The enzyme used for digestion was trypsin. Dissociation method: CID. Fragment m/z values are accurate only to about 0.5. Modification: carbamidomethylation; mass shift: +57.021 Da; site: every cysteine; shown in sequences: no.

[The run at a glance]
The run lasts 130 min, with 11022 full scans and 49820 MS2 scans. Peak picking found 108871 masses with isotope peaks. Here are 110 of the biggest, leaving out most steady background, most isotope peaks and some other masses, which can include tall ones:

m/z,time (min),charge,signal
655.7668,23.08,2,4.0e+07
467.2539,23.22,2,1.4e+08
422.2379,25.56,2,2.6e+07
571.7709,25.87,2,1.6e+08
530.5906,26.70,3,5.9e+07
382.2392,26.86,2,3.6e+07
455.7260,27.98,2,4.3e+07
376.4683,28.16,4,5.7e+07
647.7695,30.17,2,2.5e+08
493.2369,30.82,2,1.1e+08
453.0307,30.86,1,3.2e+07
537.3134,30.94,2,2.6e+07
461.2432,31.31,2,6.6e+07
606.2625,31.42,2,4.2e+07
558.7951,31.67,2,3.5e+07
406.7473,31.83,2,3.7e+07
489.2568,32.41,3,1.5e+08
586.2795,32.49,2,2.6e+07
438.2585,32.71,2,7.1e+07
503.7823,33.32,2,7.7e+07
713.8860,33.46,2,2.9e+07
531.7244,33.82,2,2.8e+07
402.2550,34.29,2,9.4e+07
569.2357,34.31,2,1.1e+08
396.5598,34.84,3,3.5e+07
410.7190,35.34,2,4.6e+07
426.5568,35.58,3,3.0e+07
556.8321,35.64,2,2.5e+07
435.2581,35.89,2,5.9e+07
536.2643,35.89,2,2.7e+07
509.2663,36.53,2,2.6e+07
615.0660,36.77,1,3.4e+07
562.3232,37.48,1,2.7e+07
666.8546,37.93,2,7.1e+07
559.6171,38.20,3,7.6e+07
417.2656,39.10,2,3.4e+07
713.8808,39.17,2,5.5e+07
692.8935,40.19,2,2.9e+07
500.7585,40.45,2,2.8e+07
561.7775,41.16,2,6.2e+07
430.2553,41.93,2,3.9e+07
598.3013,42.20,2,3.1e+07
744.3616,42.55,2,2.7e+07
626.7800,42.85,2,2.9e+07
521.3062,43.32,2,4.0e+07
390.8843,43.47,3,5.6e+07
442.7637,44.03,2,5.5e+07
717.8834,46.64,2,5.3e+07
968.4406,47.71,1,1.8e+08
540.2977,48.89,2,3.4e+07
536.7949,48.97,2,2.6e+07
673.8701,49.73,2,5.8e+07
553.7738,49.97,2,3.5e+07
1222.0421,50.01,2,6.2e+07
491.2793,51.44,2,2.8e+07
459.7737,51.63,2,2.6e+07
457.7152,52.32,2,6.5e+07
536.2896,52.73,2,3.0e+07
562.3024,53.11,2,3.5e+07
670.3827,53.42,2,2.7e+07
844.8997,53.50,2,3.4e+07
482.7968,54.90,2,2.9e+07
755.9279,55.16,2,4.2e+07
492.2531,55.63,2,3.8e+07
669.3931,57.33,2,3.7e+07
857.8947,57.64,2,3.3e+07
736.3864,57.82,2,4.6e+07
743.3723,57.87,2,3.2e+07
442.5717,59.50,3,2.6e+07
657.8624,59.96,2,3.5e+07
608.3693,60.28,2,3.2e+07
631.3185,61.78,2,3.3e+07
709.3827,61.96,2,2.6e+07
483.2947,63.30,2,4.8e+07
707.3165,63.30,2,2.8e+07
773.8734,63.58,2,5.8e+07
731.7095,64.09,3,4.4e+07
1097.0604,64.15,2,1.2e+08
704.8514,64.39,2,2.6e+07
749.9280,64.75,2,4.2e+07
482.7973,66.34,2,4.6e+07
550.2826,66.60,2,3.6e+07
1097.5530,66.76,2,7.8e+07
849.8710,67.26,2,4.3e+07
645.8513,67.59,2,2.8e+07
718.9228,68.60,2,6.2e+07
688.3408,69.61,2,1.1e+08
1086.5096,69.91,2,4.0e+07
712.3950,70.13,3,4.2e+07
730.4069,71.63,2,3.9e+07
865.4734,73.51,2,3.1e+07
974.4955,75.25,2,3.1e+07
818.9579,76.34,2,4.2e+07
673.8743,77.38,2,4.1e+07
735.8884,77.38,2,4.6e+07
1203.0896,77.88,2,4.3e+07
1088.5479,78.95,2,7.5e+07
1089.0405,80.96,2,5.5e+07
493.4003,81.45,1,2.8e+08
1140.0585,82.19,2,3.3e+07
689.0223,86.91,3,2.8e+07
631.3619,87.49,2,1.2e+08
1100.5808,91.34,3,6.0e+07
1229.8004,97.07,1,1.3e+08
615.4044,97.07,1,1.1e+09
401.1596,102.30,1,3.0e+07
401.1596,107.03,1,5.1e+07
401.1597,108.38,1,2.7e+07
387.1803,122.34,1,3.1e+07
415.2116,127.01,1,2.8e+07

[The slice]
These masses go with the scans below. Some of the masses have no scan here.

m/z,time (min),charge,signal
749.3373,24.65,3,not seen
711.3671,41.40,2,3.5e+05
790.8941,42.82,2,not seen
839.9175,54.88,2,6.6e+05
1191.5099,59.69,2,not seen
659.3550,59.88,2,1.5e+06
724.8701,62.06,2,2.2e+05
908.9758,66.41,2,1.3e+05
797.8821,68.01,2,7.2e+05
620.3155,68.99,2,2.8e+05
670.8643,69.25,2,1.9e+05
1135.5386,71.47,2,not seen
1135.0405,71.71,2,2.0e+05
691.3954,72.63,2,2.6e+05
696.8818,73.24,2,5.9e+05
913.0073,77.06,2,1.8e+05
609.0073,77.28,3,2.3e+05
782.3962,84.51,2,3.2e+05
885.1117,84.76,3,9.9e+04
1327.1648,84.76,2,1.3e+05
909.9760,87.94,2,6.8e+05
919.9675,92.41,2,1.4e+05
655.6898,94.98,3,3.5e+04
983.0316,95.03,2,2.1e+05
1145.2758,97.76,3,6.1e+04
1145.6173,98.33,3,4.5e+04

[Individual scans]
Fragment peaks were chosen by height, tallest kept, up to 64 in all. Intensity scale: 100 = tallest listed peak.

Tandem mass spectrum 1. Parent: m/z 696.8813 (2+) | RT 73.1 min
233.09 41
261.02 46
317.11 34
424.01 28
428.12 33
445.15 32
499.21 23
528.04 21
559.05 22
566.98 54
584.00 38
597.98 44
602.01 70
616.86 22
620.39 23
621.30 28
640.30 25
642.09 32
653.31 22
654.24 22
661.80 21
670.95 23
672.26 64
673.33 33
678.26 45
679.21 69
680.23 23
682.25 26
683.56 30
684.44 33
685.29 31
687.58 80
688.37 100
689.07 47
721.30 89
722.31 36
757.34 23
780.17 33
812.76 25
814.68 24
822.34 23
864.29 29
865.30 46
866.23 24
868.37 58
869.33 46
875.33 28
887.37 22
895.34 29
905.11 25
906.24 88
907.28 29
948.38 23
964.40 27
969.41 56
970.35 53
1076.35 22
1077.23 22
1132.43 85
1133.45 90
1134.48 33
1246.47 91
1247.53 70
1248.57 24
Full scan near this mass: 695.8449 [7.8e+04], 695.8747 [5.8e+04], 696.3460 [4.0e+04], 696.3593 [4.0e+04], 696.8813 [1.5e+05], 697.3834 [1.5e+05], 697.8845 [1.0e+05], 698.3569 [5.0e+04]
Peak assignments: a2 233.09, b2 261.02, y3 317.11, b3 424.01, y4 445.15, y9 2+ 566.98, y10 2+ 640.30, b5-H2O 654.24, b5 672.26, b5 isotope 673.33, precursor-H2O 2+ 687.58, y6 721.30, y6 isotope 722.31, y7 868.37, b7 948.38, y8 969.41, b8 1076.35, y9 1132.43, b9 1133.45, b9 isotope 1134.48, b10 1246.47, b10 isotope 1247.53
Rank 1: LFYTFYLQGIK - firm, 99%

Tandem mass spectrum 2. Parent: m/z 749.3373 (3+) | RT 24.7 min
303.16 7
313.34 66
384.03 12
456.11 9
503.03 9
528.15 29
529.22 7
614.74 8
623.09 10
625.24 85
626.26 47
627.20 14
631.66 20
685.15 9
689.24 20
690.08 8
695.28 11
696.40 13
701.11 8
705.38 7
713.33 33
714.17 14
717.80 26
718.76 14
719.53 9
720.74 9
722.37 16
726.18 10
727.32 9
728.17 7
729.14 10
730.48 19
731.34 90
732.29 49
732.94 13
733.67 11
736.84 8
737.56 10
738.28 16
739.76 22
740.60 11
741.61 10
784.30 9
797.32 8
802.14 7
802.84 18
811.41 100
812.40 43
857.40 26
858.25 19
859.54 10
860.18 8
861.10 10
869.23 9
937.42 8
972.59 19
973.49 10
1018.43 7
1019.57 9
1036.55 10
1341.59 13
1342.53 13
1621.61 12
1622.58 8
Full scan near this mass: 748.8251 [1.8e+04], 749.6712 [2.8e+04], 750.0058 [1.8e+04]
Peak assignments: y2 303.16, y6 2+ 313.34, b4 456.11, y5 528.15, y5 isotope 529.22, y11 2+ 614.74, y6 625.24, b11 2+ 631.66, b12 2+ 689.24, y12 2+ 696.40, y13 2+ 731.34, b7 784.30, b14-H2O 2+ 802.14, b14 2+ 811.41, y8 869.23, b18 2+ 972.59, b9 1018.43, b19 2+ 1036.55, b14 1621.61, b14 isotope 1622.58
Rank 1: KQAQAQEAYDEDDEPPGAQR - firm, 99%

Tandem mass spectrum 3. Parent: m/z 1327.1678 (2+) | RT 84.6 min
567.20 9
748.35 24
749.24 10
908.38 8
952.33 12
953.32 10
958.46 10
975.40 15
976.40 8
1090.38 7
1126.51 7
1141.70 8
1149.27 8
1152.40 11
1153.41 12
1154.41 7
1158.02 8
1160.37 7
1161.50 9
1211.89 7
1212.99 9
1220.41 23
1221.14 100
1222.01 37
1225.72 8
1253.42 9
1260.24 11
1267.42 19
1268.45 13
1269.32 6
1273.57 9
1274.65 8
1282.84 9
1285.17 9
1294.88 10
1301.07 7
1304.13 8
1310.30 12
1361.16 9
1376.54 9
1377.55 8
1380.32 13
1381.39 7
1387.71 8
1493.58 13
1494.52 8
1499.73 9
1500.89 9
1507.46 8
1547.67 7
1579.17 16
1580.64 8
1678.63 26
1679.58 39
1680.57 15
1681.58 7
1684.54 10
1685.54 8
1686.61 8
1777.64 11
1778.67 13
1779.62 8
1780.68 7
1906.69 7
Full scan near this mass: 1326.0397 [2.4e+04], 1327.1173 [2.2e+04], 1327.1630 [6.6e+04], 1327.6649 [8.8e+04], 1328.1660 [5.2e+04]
Peak assignments: b6 567.20, y6 748.35, y6 isotope 749.24, y7 908.38, b10-NH3 958.46, b10 975.40, b10 isotope 976.40, y9 1152.40, y22 2+ 1220.41, y10 1267.42, y10 isotope 1268.45, b13 1273.57, b13 isotope 1274.65, y12 1493.58, y12 isotope 1494.52, y14 1678.63, y15 1777.64, y15 isotope 1778.67
Rank 1: VNPANAPLVVGQLLDDECPEDFIK - good, 90%

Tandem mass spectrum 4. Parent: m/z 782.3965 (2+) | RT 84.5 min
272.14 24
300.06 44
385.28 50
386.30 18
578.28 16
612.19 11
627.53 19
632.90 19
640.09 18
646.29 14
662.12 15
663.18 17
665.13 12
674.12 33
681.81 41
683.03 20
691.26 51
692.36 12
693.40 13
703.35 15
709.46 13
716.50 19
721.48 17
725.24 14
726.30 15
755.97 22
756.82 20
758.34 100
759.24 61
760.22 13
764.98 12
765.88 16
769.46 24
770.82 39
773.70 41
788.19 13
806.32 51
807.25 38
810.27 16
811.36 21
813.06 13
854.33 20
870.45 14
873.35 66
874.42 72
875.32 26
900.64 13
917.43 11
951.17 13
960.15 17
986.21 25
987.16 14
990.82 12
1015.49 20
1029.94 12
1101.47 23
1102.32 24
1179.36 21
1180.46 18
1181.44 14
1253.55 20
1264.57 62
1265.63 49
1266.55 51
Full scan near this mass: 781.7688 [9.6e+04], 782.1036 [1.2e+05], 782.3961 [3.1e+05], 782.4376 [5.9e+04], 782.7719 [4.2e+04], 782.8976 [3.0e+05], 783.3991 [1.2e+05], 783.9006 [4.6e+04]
Peak assignments: a2 272.14, b2 300.06, y3 385.28, y3 isotope 386.30, b4 578.28, y10 2+ 632.90, a5 663.18, b5 691.26, b5 isotope 692.36, y6 758.34, y6 isotope 759.24, precursor-H2O 2+ 773.70, b6-H2O 788.19, b6 806.32, y7 873.35, y9 1101.47, b9 1179.36, b9 isotope 1180.46, y10 1264.57, y10 isotope 1265.63
Rank 1: WIYDLDPFEPLR - firm, 99%

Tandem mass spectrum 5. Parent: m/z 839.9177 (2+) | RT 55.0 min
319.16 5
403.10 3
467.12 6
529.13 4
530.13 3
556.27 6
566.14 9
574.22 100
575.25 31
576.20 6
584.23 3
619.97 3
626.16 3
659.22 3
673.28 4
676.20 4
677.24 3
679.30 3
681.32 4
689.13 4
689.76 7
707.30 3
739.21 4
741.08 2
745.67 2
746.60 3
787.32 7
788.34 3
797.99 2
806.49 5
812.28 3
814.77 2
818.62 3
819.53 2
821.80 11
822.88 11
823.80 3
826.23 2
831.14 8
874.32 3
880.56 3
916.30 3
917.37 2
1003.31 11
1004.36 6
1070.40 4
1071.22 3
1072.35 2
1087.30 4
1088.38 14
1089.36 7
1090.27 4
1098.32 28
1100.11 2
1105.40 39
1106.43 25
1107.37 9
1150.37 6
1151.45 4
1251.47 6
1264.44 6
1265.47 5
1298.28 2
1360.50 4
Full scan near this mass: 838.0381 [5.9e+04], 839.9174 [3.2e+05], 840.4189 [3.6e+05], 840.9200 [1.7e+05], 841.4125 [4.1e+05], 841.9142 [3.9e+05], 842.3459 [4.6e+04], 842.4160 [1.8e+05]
Peak assignments: y3 319.16, y4-NH3 403.10, b5 529.13, y6-H2O 556.27, y6 574.22, y6 isotope 575.25, b6-NH3 659.22, y7 673.28, b6 676.20, y8 787.32, y8 isotope 788.34, precursor-H2O 2+ 831.14, b8-H2O 874.32, y9 916.30, y10 1003.31, y10 isotope 1004.36, b10-H2O 1087.30, b10-NH3 1088.38, b10-NH3 isotope 1089.36, b10 1105.40, b10 isotope 1106.43, y11 1150.37, y11 isotope 1151.45, y12 1264.44, y12 isotope 1265.47
Rank 1: DSVLNFSENVPGTTAK - firm, 99%

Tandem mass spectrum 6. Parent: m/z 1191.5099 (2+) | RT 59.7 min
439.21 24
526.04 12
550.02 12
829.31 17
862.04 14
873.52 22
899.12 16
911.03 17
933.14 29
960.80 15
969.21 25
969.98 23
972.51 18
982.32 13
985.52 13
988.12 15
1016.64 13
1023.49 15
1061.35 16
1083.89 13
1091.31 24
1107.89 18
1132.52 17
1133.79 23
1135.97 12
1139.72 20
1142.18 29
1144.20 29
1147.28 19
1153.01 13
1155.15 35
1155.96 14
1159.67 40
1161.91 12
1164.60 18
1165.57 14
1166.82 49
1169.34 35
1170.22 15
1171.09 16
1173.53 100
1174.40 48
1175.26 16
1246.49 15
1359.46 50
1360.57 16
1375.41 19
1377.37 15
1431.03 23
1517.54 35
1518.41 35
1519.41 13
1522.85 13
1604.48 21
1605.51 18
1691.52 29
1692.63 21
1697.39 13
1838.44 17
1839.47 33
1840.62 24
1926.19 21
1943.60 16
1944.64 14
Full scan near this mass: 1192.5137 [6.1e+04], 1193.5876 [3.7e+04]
Peak assignments: y3 439.21, b5-H2O 526.04, b10 1023.49, y19 2+ 1091.31, y9-H2O 1169.34, y9-H2O isotope 1170.22, y11 1359.46, y11 isotope 1360.57, y13 1517.54, y13 isotope 1518.41, y14 1604.48, y14 isotope 1605.51, y15 1691.52, y15 isotope 1692.63, y16 1838.44, b18 1943.60, b18 isotope 1944.64
Rank 1: TVDEVFSSGTGDFDEEEVYEK - good, 90%

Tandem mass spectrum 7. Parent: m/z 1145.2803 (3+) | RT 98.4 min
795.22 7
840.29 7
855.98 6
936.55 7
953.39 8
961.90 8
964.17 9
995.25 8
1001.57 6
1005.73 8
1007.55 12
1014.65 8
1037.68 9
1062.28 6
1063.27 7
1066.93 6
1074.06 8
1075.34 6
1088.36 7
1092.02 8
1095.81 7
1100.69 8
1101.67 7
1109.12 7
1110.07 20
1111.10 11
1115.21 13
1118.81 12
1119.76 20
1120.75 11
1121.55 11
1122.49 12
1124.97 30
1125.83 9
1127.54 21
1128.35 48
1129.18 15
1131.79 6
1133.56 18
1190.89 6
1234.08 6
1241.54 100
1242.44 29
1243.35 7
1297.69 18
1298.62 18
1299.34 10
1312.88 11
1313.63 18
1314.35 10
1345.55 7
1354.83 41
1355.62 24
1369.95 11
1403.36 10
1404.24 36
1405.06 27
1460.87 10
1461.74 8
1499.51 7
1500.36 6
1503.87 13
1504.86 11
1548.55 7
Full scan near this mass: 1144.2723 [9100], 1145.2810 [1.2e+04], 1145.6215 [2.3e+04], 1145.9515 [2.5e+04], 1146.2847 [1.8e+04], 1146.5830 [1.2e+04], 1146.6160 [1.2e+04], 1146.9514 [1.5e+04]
Peak assignments: b8 840.29, b9 953.39, y19 2+ 1100.69, y22 2+ 1241.54, y23 2+ 1297.69, y25 2+ 1404.24, y27 2+ 1503.87
Rank 1: LEGQSLVLIPLADLVNHSPLITAEDYAWEVK - good, 90%

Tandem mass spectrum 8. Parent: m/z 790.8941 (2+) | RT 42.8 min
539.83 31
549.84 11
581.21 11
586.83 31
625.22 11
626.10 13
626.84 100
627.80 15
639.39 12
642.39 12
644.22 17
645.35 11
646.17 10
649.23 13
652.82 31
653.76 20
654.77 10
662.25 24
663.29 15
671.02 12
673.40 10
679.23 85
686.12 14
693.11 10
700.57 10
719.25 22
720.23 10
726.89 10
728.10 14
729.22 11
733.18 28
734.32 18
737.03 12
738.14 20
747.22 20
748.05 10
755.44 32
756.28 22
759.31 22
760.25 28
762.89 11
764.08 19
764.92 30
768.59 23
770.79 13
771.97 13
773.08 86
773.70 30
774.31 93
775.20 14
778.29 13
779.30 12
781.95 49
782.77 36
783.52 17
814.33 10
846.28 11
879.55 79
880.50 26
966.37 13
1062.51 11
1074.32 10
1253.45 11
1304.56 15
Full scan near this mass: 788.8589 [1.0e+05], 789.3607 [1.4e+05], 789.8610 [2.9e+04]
Peak assignments: y12 2+ 652.82, y6 662.25, y7 733.18, precursor-H2O 2+ 781.95, y8 846.28, y12 or b12-NH3 1304.56
Rank 1: YLTENNLASEGELK - good, 90%

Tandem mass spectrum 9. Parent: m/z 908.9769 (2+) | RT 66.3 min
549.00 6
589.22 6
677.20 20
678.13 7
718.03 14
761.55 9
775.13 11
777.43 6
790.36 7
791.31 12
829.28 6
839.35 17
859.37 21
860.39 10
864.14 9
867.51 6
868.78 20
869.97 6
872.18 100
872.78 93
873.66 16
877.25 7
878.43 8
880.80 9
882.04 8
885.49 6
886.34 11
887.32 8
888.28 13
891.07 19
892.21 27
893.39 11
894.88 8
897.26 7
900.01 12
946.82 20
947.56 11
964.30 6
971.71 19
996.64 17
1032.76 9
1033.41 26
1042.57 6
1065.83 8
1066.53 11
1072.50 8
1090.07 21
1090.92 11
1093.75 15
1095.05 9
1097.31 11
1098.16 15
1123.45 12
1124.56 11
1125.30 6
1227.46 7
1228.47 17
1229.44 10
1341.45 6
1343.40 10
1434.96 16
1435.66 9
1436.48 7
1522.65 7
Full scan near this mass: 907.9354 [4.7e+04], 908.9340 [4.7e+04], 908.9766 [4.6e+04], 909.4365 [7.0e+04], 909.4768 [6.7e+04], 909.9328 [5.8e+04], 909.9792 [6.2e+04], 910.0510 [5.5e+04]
Peak assignments: y5 549.00, y7 677.20, y7 isotope 678.13, y14 2+ 718.03, y15 2+ 761.55, y8 790.36, y17 2+ 859.37, precursor-H2O 2+ 900.01, y10 1066.53, y11 1123.45
Rank 1: VPVSPTLGEFLGASEASR - good, 90%

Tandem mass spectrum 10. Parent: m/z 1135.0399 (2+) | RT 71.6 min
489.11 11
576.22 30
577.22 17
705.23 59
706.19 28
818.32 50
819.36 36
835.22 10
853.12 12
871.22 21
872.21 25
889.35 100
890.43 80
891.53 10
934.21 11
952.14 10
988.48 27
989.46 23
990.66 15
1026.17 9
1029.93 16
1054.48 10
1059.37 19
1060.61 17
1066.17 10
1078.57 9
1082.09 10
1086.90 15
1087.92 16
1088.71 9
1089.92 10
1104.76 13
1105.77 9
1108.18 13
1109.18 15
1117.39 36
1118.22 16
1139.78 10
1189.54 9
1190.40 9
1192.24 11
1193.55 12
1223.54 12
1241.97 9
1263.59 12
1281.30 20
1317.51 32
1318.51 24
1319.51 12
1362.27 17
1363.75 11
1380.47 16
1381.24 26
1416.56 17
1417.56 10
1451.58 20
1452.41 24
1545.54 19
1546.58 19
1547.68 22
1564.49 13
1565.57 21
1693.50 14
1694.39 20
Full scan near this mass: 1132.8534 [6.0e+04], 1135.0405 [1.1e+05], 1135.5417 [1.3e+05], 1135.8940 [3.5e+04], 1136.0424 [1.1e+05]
Peak assignments: y4 489.11, y5 576.22, y6 705.23, y7 818.32, b8-H2O 835.22, b8 853.12, y8 889.35, b9-H2O 934.21, b9 952.14, y9 988.48, y10 1059.37, b11-H2O 1192.24, b12 1281.30, y12 1317.51, y12 isotope 1318.51, b13 1380.47, y13 1416.56, y13 isotope 1417.56, b14 1451.58, y14 1545.54, b15 1564.49, b16 1693.50
Rank 1: SSDGETFEVEEAVALESQTIK - firm, 99%

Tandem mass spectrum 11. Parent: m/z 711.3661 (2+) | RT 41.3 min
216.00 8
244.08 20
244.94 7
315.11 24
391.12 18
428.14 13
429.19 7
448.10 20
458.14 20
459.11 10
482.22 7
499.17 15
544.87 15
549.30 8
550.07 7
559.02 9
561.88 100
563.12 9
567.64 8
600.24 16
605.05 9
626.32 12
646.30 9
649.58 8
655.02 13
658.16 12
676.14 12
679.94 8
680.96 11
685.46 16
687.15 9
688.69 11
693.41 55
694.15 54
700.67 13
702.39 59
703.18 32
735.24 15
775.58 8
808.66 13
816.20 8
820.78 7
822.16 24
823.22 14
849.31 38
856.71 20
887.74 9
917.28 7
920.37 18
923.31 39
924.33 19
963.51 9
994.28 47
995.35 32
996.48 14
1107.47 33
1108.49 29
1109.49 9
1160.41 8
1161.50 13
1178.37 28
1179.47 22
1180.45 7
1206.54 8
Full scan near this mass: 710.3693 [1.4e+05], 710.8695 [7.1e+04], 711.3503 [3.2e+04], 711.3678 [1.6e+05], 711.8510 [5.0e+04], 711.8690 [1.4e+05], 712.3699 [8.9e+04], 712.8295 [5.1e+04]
Peak assignments: b2 216.00, y2 244.08, b3 315.11, y3 391.12, b4 428.14, y4 448.10, b5-NH3 482.22, b5 499.17, y5 549.30, b6 600.24, b7 687.15, precursor-H2O 2+ 702.39, y7 735.24, y8 822.16, y8 isotope 823.22, y9 923.31, y9 isotope 924.33, y10 994.28, y10 isotope 995.35, y11 1107.47, b12-H2O 1160.41, b12-NH3 1161.50, b12 1178.37, b12 isotope 1179.47, y12 1206.54
Rank 1: TNVIATSDATGFPK - firm, 99%

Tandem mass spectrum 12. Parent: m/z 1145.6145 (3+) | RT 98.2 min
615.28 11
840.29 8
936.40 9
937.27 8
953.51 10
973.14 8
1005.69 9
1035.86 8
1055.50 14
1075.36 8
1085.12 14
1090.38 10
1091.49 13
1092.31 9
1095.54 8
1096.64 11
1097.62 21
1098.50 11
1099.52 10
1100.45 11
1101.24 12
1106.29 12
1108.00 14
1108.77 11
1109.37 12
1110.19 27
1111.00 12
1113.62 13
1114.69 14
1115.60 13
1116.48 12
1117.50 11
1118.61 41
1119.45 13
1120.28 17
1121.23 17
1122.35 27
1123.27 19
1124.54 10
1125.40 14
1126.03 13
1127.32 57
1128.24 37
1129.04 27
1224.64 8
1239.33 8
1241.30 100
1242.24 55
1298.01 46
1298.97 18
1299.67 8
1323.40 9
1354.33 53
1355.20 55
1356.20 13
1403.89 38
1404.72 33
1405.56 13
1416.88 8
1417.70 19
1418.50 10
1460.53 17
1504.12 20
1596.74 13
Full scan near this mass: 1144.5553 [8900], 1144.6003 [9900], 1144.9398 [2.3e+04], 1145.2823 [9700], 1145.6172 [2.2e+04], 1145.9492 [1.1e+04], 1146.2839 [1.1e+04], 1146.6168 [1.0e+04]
Peak assignments: y5-NH3 615.28, b8 840.29, b9 953.51, b20 2+ 1055.50, y19 2+ 1100.45, y22 2+ 1241.30, y23 2+ 1298.01, y24 2+ 1354.33, y25 2+ 1403.89, y26 2+ 1460.53, y27 2+ 1504.12, y29 2+ 1596.74
Rank 1: LEGQSLVLIPLADLVNHSPLITAEDYAWEVK with an M+1 precursor - good, 90%

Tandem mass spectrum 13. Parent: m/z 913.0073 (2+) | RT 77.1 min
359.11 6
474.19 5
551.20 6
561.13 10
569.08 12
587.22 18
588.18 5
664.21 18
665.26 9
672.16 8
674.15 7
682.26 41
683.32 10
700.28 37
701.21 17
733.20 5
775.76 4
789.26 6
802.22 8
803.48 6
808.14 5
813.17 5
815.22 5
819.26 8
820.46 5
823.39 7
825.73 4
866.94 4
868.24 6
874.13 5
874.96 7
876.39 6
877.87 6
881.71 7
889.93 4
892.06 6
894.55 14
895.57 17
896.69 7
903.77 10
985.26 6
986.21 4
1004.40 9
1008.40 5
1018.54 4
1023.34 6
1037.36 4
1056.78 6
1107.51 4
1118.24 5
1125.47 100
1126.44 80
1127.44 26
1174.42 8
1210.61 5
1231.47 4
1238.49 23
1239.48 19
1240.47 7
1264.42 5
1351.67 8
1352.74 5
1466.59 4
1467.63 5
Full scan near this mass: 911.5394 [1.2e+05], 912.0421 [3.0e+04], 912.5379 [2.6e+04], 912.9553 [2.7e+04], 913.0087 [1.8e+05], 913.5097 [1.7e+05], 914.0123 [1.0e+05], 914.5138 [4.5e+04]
Peak assignments: y3 359.11, y5 561.13, b6-H2O 569.08, b6 587.22, b6 isotope 588.18, y6 674.15, b7-H2O 682.26, b7-H2O isotope 683.32, b7 700.28, b7 isotope 701.21, y7 802.22, precursor-H2O 2+ 903.77, y10-H2O 1107.51, y10 1125.47, y10 isotope 1126.44, y11 1238.49, y11 isotope 1239.48, y12 or b13 1351.67, b14 1466.59
Rank 1: ATTEALLPLLQLSDSPR - firm, 99%

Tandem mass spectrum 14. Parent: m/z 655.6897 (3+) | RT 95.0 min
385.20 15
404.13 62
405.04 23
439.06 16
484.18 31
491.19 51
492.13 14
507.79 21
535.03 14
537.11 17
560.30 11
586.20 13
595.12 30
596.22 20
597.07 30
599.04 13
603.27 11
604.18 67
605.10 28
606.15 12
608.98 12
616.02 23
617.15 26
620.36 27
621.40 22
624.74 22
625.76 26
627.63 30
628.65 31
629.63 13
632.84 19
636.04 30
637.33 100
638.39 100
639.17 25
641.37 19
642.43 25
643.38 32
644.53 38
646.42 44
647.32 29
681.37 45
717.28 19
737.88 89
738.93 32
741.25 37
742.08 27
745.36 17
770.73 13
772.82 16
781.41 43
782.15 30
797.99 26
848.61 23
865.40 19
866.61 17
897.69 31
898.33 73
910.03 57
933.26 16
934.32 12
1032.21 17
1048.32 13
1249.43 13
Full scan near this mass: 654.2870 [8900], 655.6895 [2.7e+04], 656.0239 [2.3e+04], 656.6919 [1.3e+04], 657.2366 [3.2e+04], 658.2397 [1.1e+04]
Peak assignments: b4 385.20, y4 404.13, y4 isotope 405.04, b5 484.18, y5 491.19, y5 isotope 492.13, b10-H2O 2+ 507.79, b11 2+ 560.30, y6-H2O 586.20, a6 603.27, y6 604.18, y6 isotope 605.10, b12 2+ 624.74, b13 2+ 681.37, y7 717.28, b14 2+ 737.88, y14 2+ 741.25, b7 745.36, b15 2+ 781.41, y16 2+ 848.61, b17-H2O 2+ 865.40, y17 2+ 898.33, b18 2+ 910.03, y9 933.26, y9 isotope 934.32
Rank 1: AVVDVFNSSISELISSVAK - firm, 99%

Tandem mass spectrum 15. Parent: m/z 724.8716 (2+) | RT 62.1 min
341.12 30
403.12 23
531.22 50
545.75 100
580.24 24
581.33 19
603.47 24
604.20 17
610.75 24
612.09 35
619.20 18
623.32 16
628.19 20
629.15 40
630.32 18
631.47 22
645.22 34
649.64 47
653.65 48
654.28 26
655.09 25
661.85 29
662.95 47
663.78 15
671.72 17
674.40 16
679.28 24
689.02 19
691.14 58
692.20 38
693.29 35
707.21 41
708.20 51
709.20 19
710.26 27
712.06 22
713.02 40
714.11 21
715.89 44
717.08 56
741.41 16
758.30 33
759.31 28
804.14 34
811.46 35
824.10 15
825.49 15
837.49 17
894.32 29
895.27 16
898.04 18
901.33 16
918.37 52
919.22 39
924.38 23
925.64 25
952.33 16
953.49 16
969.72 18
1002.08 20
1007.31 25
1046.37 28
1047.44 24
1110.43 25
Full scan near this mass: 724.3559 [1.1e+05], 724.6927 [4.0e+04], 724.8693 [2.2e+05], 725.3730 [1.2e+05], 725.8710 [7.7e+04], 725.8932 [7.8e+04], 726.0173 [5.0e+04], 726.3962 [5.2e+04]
Peak assignments: b4 403.12, y4 or b5 531.22, y9 2+ 580.24, b6-NH3 628.19, b6 645.22, y10 2+ 653.65, y5 691.14, precursor-H2O 2+ 715.89, b7 758.30, y6 804.14, b8-NH3 or y7-NH3 901.33, y7 918.37, y7 isotope 919.22, y8 1046.37
Rank 1: AAFLQNLCDQLR - firm, 99%

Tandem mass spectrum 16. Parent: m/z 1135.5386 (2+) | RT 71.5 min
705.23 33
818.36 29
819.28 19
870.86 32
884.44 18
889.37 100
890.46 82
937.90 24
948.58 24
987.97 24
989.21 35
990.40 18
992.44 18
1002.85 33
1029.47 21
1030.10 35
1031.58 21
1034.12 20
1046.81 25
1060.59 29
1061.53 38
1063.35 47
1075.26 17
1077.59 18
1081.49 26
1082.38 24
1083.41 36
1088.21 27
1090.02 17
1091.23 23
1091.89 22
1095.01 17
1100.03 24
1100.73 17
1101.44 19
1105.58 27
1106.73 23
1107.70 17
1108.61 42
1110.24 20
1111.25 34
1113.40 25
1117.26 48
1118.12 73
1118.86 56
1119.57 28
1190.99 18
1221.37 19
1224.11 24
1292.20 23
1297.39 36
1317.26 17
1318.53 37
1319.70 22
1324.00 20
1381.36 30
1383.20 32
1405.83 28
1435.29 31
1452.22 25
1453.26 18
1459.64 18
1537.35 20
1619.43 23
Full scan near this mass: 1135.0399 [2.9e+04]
Peak assignments: none
Rank 1: unassigned

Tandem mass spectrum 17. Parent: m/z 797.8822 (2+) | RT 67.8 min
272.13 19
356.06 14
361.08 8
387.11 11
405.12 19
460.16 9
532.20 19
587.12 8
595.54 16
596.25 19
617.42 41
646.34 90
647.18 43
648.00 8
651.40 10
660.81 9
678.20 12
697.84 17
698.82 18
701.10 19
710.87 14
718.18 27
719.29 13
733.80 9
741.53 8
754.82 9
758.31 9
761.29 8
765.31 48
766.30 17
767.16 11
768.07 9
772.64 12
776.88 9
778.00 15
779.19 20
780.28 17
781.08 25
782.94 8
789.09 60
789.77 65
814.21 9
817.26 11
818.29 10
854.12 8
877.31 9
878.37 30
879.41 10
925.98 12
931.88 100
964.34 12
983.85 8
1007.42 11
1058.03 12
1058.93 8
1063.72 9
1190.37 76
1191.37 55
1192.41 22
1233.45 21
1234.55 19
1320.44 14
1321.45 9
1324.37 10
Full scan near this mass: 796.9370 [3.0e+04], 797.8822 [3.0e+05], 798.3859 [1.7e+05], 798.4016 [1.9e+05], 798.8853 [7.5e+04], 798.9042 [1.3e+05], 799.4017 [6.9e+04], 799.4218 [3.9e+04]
Peak assignments: y2 272.13, b4-H2O 387.11, b4 405.12, y4 532.20, y11 2+ 646.34, y6 718.18, y6 isotope 719.29, precursor-H2O 2+ 789.09, precursor-NH3 2+ 789.77, y7 817.26, b8 877.31, y8 964.34, y10 1190.37, y10 isotope 1191.37
Rank 1: VGFTPEFVADMEPR - firm, 99%

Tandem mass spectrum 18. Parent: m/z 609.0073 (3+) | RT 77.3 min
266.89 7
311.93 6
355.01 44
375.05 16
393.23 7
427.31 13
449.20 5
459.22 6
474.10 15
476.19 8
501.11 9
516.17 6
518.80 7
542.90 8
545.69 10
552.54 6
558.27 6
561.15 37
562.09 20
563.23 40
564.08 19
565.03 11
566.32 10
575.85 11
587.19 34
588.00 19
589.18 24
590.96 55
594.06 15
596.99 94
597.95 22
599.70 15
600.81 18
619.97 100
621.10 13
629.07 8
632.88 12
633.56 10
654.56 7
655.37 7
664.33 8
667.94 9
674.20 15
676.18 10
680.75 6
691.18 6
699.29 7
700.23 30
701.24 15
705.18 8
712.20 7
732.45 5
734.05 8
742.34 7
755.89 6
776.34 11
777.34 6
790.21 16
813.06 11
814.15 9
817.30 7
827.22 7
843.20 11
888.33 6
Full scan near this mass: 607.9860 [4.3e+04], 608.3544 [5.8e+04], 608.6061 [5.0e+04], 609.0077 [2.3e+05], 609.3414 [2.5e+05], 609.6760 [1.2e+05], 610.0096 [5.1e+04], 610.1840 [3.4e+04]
The same neutral mass as scan 13, at another charge and at about the same time. Recurring here: that scan's b6, b7, y5 and y6.
Peak assignments: a4 375.05, y4 or b5 474.10, y5 561.15, y10 2+ 563.23, b6 587.19, y11 2+ 619.97, b12 2+ 632.88, y6 674.20, y12 2+ or b13 2+ 676.18, b7 700.23, b7 isotope 701.24, y14 2+ 776.34
Rank 1: ATTEALLPLLQLSDSPR - firm, 99%

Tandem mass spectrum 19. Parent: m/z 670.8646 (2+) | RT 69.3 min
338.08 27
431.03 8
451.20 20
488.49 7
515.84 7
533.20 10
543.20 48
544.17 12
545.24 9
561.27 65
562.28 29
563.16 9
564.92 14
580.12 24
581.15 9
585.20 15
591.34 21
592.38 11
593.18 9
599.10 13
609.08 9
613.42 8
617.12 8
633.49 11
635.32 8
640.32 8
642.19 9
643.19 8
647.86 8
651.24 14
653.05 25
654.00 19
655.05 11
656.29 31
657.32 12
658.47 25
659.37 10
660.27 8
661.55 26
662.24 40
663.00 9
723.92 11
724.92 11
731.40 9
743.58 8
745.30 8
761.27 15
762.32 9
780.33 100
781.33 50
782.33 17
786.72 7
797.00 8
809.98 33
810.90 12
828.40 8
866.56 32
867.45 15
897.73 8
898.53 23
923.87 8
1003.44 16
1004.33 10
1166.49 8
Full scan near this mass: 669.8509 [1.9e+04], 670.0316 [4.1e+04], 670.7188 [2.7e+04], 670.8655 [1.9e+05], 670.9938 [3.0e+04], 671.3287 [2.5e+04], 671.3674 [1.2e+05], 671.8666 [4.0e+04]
Peak assignments: y2 338.08, b4-NH3 431.03, y3 451.20, a5 533.20, b5-H2O 543.20, b5 561.27, b5 isotope 562.28, y4 580.12, y4 isotope 581.15, y10 2+ 635.32, b6-H2O 656.29, precursor-H2O 2+ 662.24, b7 761.27, y6 780.33, y6 isotope 781.33, b9 1003.44, b9 isotope 1004.33, b10 1166.49
Rank 1: AFQTILSEIYR - firm, 99%

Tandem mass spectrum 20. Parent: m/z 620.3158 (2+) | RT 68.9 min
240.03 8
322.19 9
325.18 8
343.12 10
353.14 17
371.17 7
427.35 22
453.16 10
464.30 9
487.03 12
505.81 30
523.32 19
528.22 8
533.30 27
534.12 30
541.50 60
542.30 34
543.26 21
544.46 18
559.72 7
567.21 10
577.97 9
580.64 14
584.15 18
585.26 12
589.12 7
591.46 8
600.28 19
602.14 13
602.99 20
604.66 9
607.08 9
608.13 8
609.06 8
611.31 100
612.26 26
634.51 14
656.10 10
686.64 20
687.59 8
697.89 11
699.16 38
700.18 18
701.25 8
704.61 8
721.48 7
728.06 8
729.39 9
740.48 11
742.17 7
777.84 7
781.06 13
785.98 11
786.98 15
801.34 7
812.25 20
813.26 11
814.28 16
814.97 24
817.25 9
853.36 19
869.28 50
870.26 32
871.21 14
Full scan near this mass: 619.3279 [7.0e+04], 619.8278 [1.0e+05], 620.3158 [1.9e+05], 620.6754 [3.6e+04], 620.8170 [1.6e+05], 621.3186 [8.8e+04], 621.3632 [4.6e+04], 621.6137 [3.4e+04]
Peak assignments: b3-H2O 240.03, y2 322.19, a4 343.12, b4-H2O 353.14, b4 371.17, y3 453.16, y4 584.15, precursor-H2O 2+ 611.31, y5 699.16, y5 isotope 700.18, y6 812.25, y6 isotope 813.26, y7 869.28, y7 isotope 870.26
Rank 1: VGTLGLDMMFR - firm, 99%

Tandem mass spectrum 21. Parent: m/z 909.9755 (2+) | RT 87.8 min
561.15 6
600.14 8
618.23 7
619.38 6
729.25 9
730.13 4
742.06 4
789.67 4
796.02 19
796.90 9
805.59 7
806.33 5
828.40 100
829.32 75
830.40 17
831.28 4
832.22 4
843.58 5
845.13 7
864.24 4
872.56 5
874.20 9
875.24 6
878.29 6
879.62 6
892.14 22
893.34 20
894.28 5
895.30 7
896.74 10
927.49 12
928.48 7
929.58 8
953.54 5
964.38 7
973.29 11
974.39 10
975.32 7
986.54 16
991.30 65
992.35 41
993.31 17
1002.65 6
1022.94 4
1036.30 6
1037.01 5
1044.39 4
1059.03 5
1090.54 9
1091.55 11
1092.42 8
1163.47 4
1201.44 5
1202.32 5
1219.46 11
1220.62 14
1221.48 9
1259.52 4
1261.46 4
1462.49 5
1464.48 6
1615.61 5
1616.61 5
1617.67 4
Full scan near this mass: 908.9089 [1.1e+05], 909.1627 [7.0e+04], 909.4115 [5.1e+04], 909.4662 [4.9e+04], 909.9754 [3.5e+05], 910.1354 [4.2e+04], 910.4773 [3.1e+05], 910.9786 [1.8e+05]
Peak assignments: y5 561.15, b5 600.14, y6 618.23, b6 729.25, b6 isotope 730.13, y14 2+ 796.02, y8 828.40, a7 864.24, b7-H2O 874.20, b7 892.14, y9 927.49, y9 isotope 928.48, b8-H2O 973.29, b8 991.30, b8 isotope 992.35, y10 1090.54, b10 1201.44, b10 isotope 1202.32, y11 1219.46, b14 1615.61, b14 isotope 1616.61
Rank 1: DIQGWEYVPLGPFLGK - firm, 99%

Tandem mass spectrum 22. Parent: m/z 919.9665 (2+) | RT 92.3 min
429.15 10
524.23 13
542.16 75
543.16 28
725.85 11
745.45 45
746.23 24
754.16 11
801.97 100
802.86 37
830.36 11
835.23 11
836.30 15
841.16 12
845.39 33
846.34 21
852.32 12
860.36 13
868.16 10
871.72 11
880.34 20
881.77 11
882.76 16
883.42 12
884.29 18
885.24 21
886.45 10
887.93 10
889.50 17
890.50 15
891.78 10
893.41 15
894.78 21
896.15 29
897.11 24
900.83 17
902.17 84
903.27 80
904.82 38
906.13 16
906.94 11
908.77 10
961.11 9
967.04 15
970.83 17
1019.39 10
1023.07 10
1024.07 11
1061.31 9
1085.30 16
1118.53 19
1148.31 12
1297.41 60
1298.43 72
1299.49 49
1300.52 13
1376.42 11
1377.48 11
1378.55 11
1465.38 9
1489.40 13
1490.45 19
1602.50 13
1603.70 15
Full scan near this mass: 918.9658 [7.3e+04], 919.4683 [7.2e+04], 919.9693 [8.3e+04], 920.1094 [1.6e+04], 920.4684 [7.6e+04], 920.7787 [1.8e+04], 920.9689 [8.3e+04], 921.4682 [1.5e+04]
Peak assignments: none
Rank 1: no peptide assigned

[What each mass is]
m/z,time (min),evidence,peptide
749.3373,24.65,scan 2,KQAQAQEAYDEDDEPPGAQR
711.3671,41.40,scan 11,TNVIATSDATGFPK
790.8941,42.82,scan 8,YLTENNLASEGELK
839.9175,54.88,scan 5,DSVLNFSENVPGTTAK
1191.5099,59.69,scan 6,TVDEVFSSGTGDFDEEEVYEK
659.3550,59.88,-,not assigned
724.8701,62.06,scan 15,AAFLQNLCDQLR
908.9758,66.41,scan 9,VPVSPTLGEFLGASEASR
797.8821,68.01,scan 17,VGFTPEFVADMEPR
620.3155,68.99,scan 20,VGTLGLDMMFR
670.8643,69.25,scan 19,AFQTILSEIYR
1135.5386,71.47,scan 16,not assigned
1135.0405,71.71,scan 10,SSDGETFEVEEAVALESQTIK
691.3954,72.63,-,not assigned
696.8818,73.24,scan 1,LFYTFYLQGIK
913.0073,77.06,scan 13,ATTEALLPLLQLSDSPR
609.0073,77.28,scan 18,ATTEALLPLLQLSDSPR
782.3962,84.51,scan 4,WIYDLDPFEPLR
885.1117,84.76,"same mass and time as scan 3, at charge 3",VNPANAPLVVGQLLDDECPEDFIK
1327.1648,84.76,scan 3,VNPANAPLVVGQLLDDECPEDFIK
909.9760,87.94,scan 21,DIQGWEYVPLGPFLGK
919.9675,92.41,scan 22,not assigned
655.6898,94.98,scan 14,AVVDVFNSSISELISSVAK
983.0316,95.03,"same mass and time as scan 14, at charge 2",AVVDVFNSSISELISSVAK
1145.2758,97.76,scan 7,LEGQSLVLIPLADLVNHSPLITAEDYAWEVK
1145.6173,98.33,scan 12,LEGQSLVLIPLADLVNHSPLITAEDYAWEVK with an M+1 precursor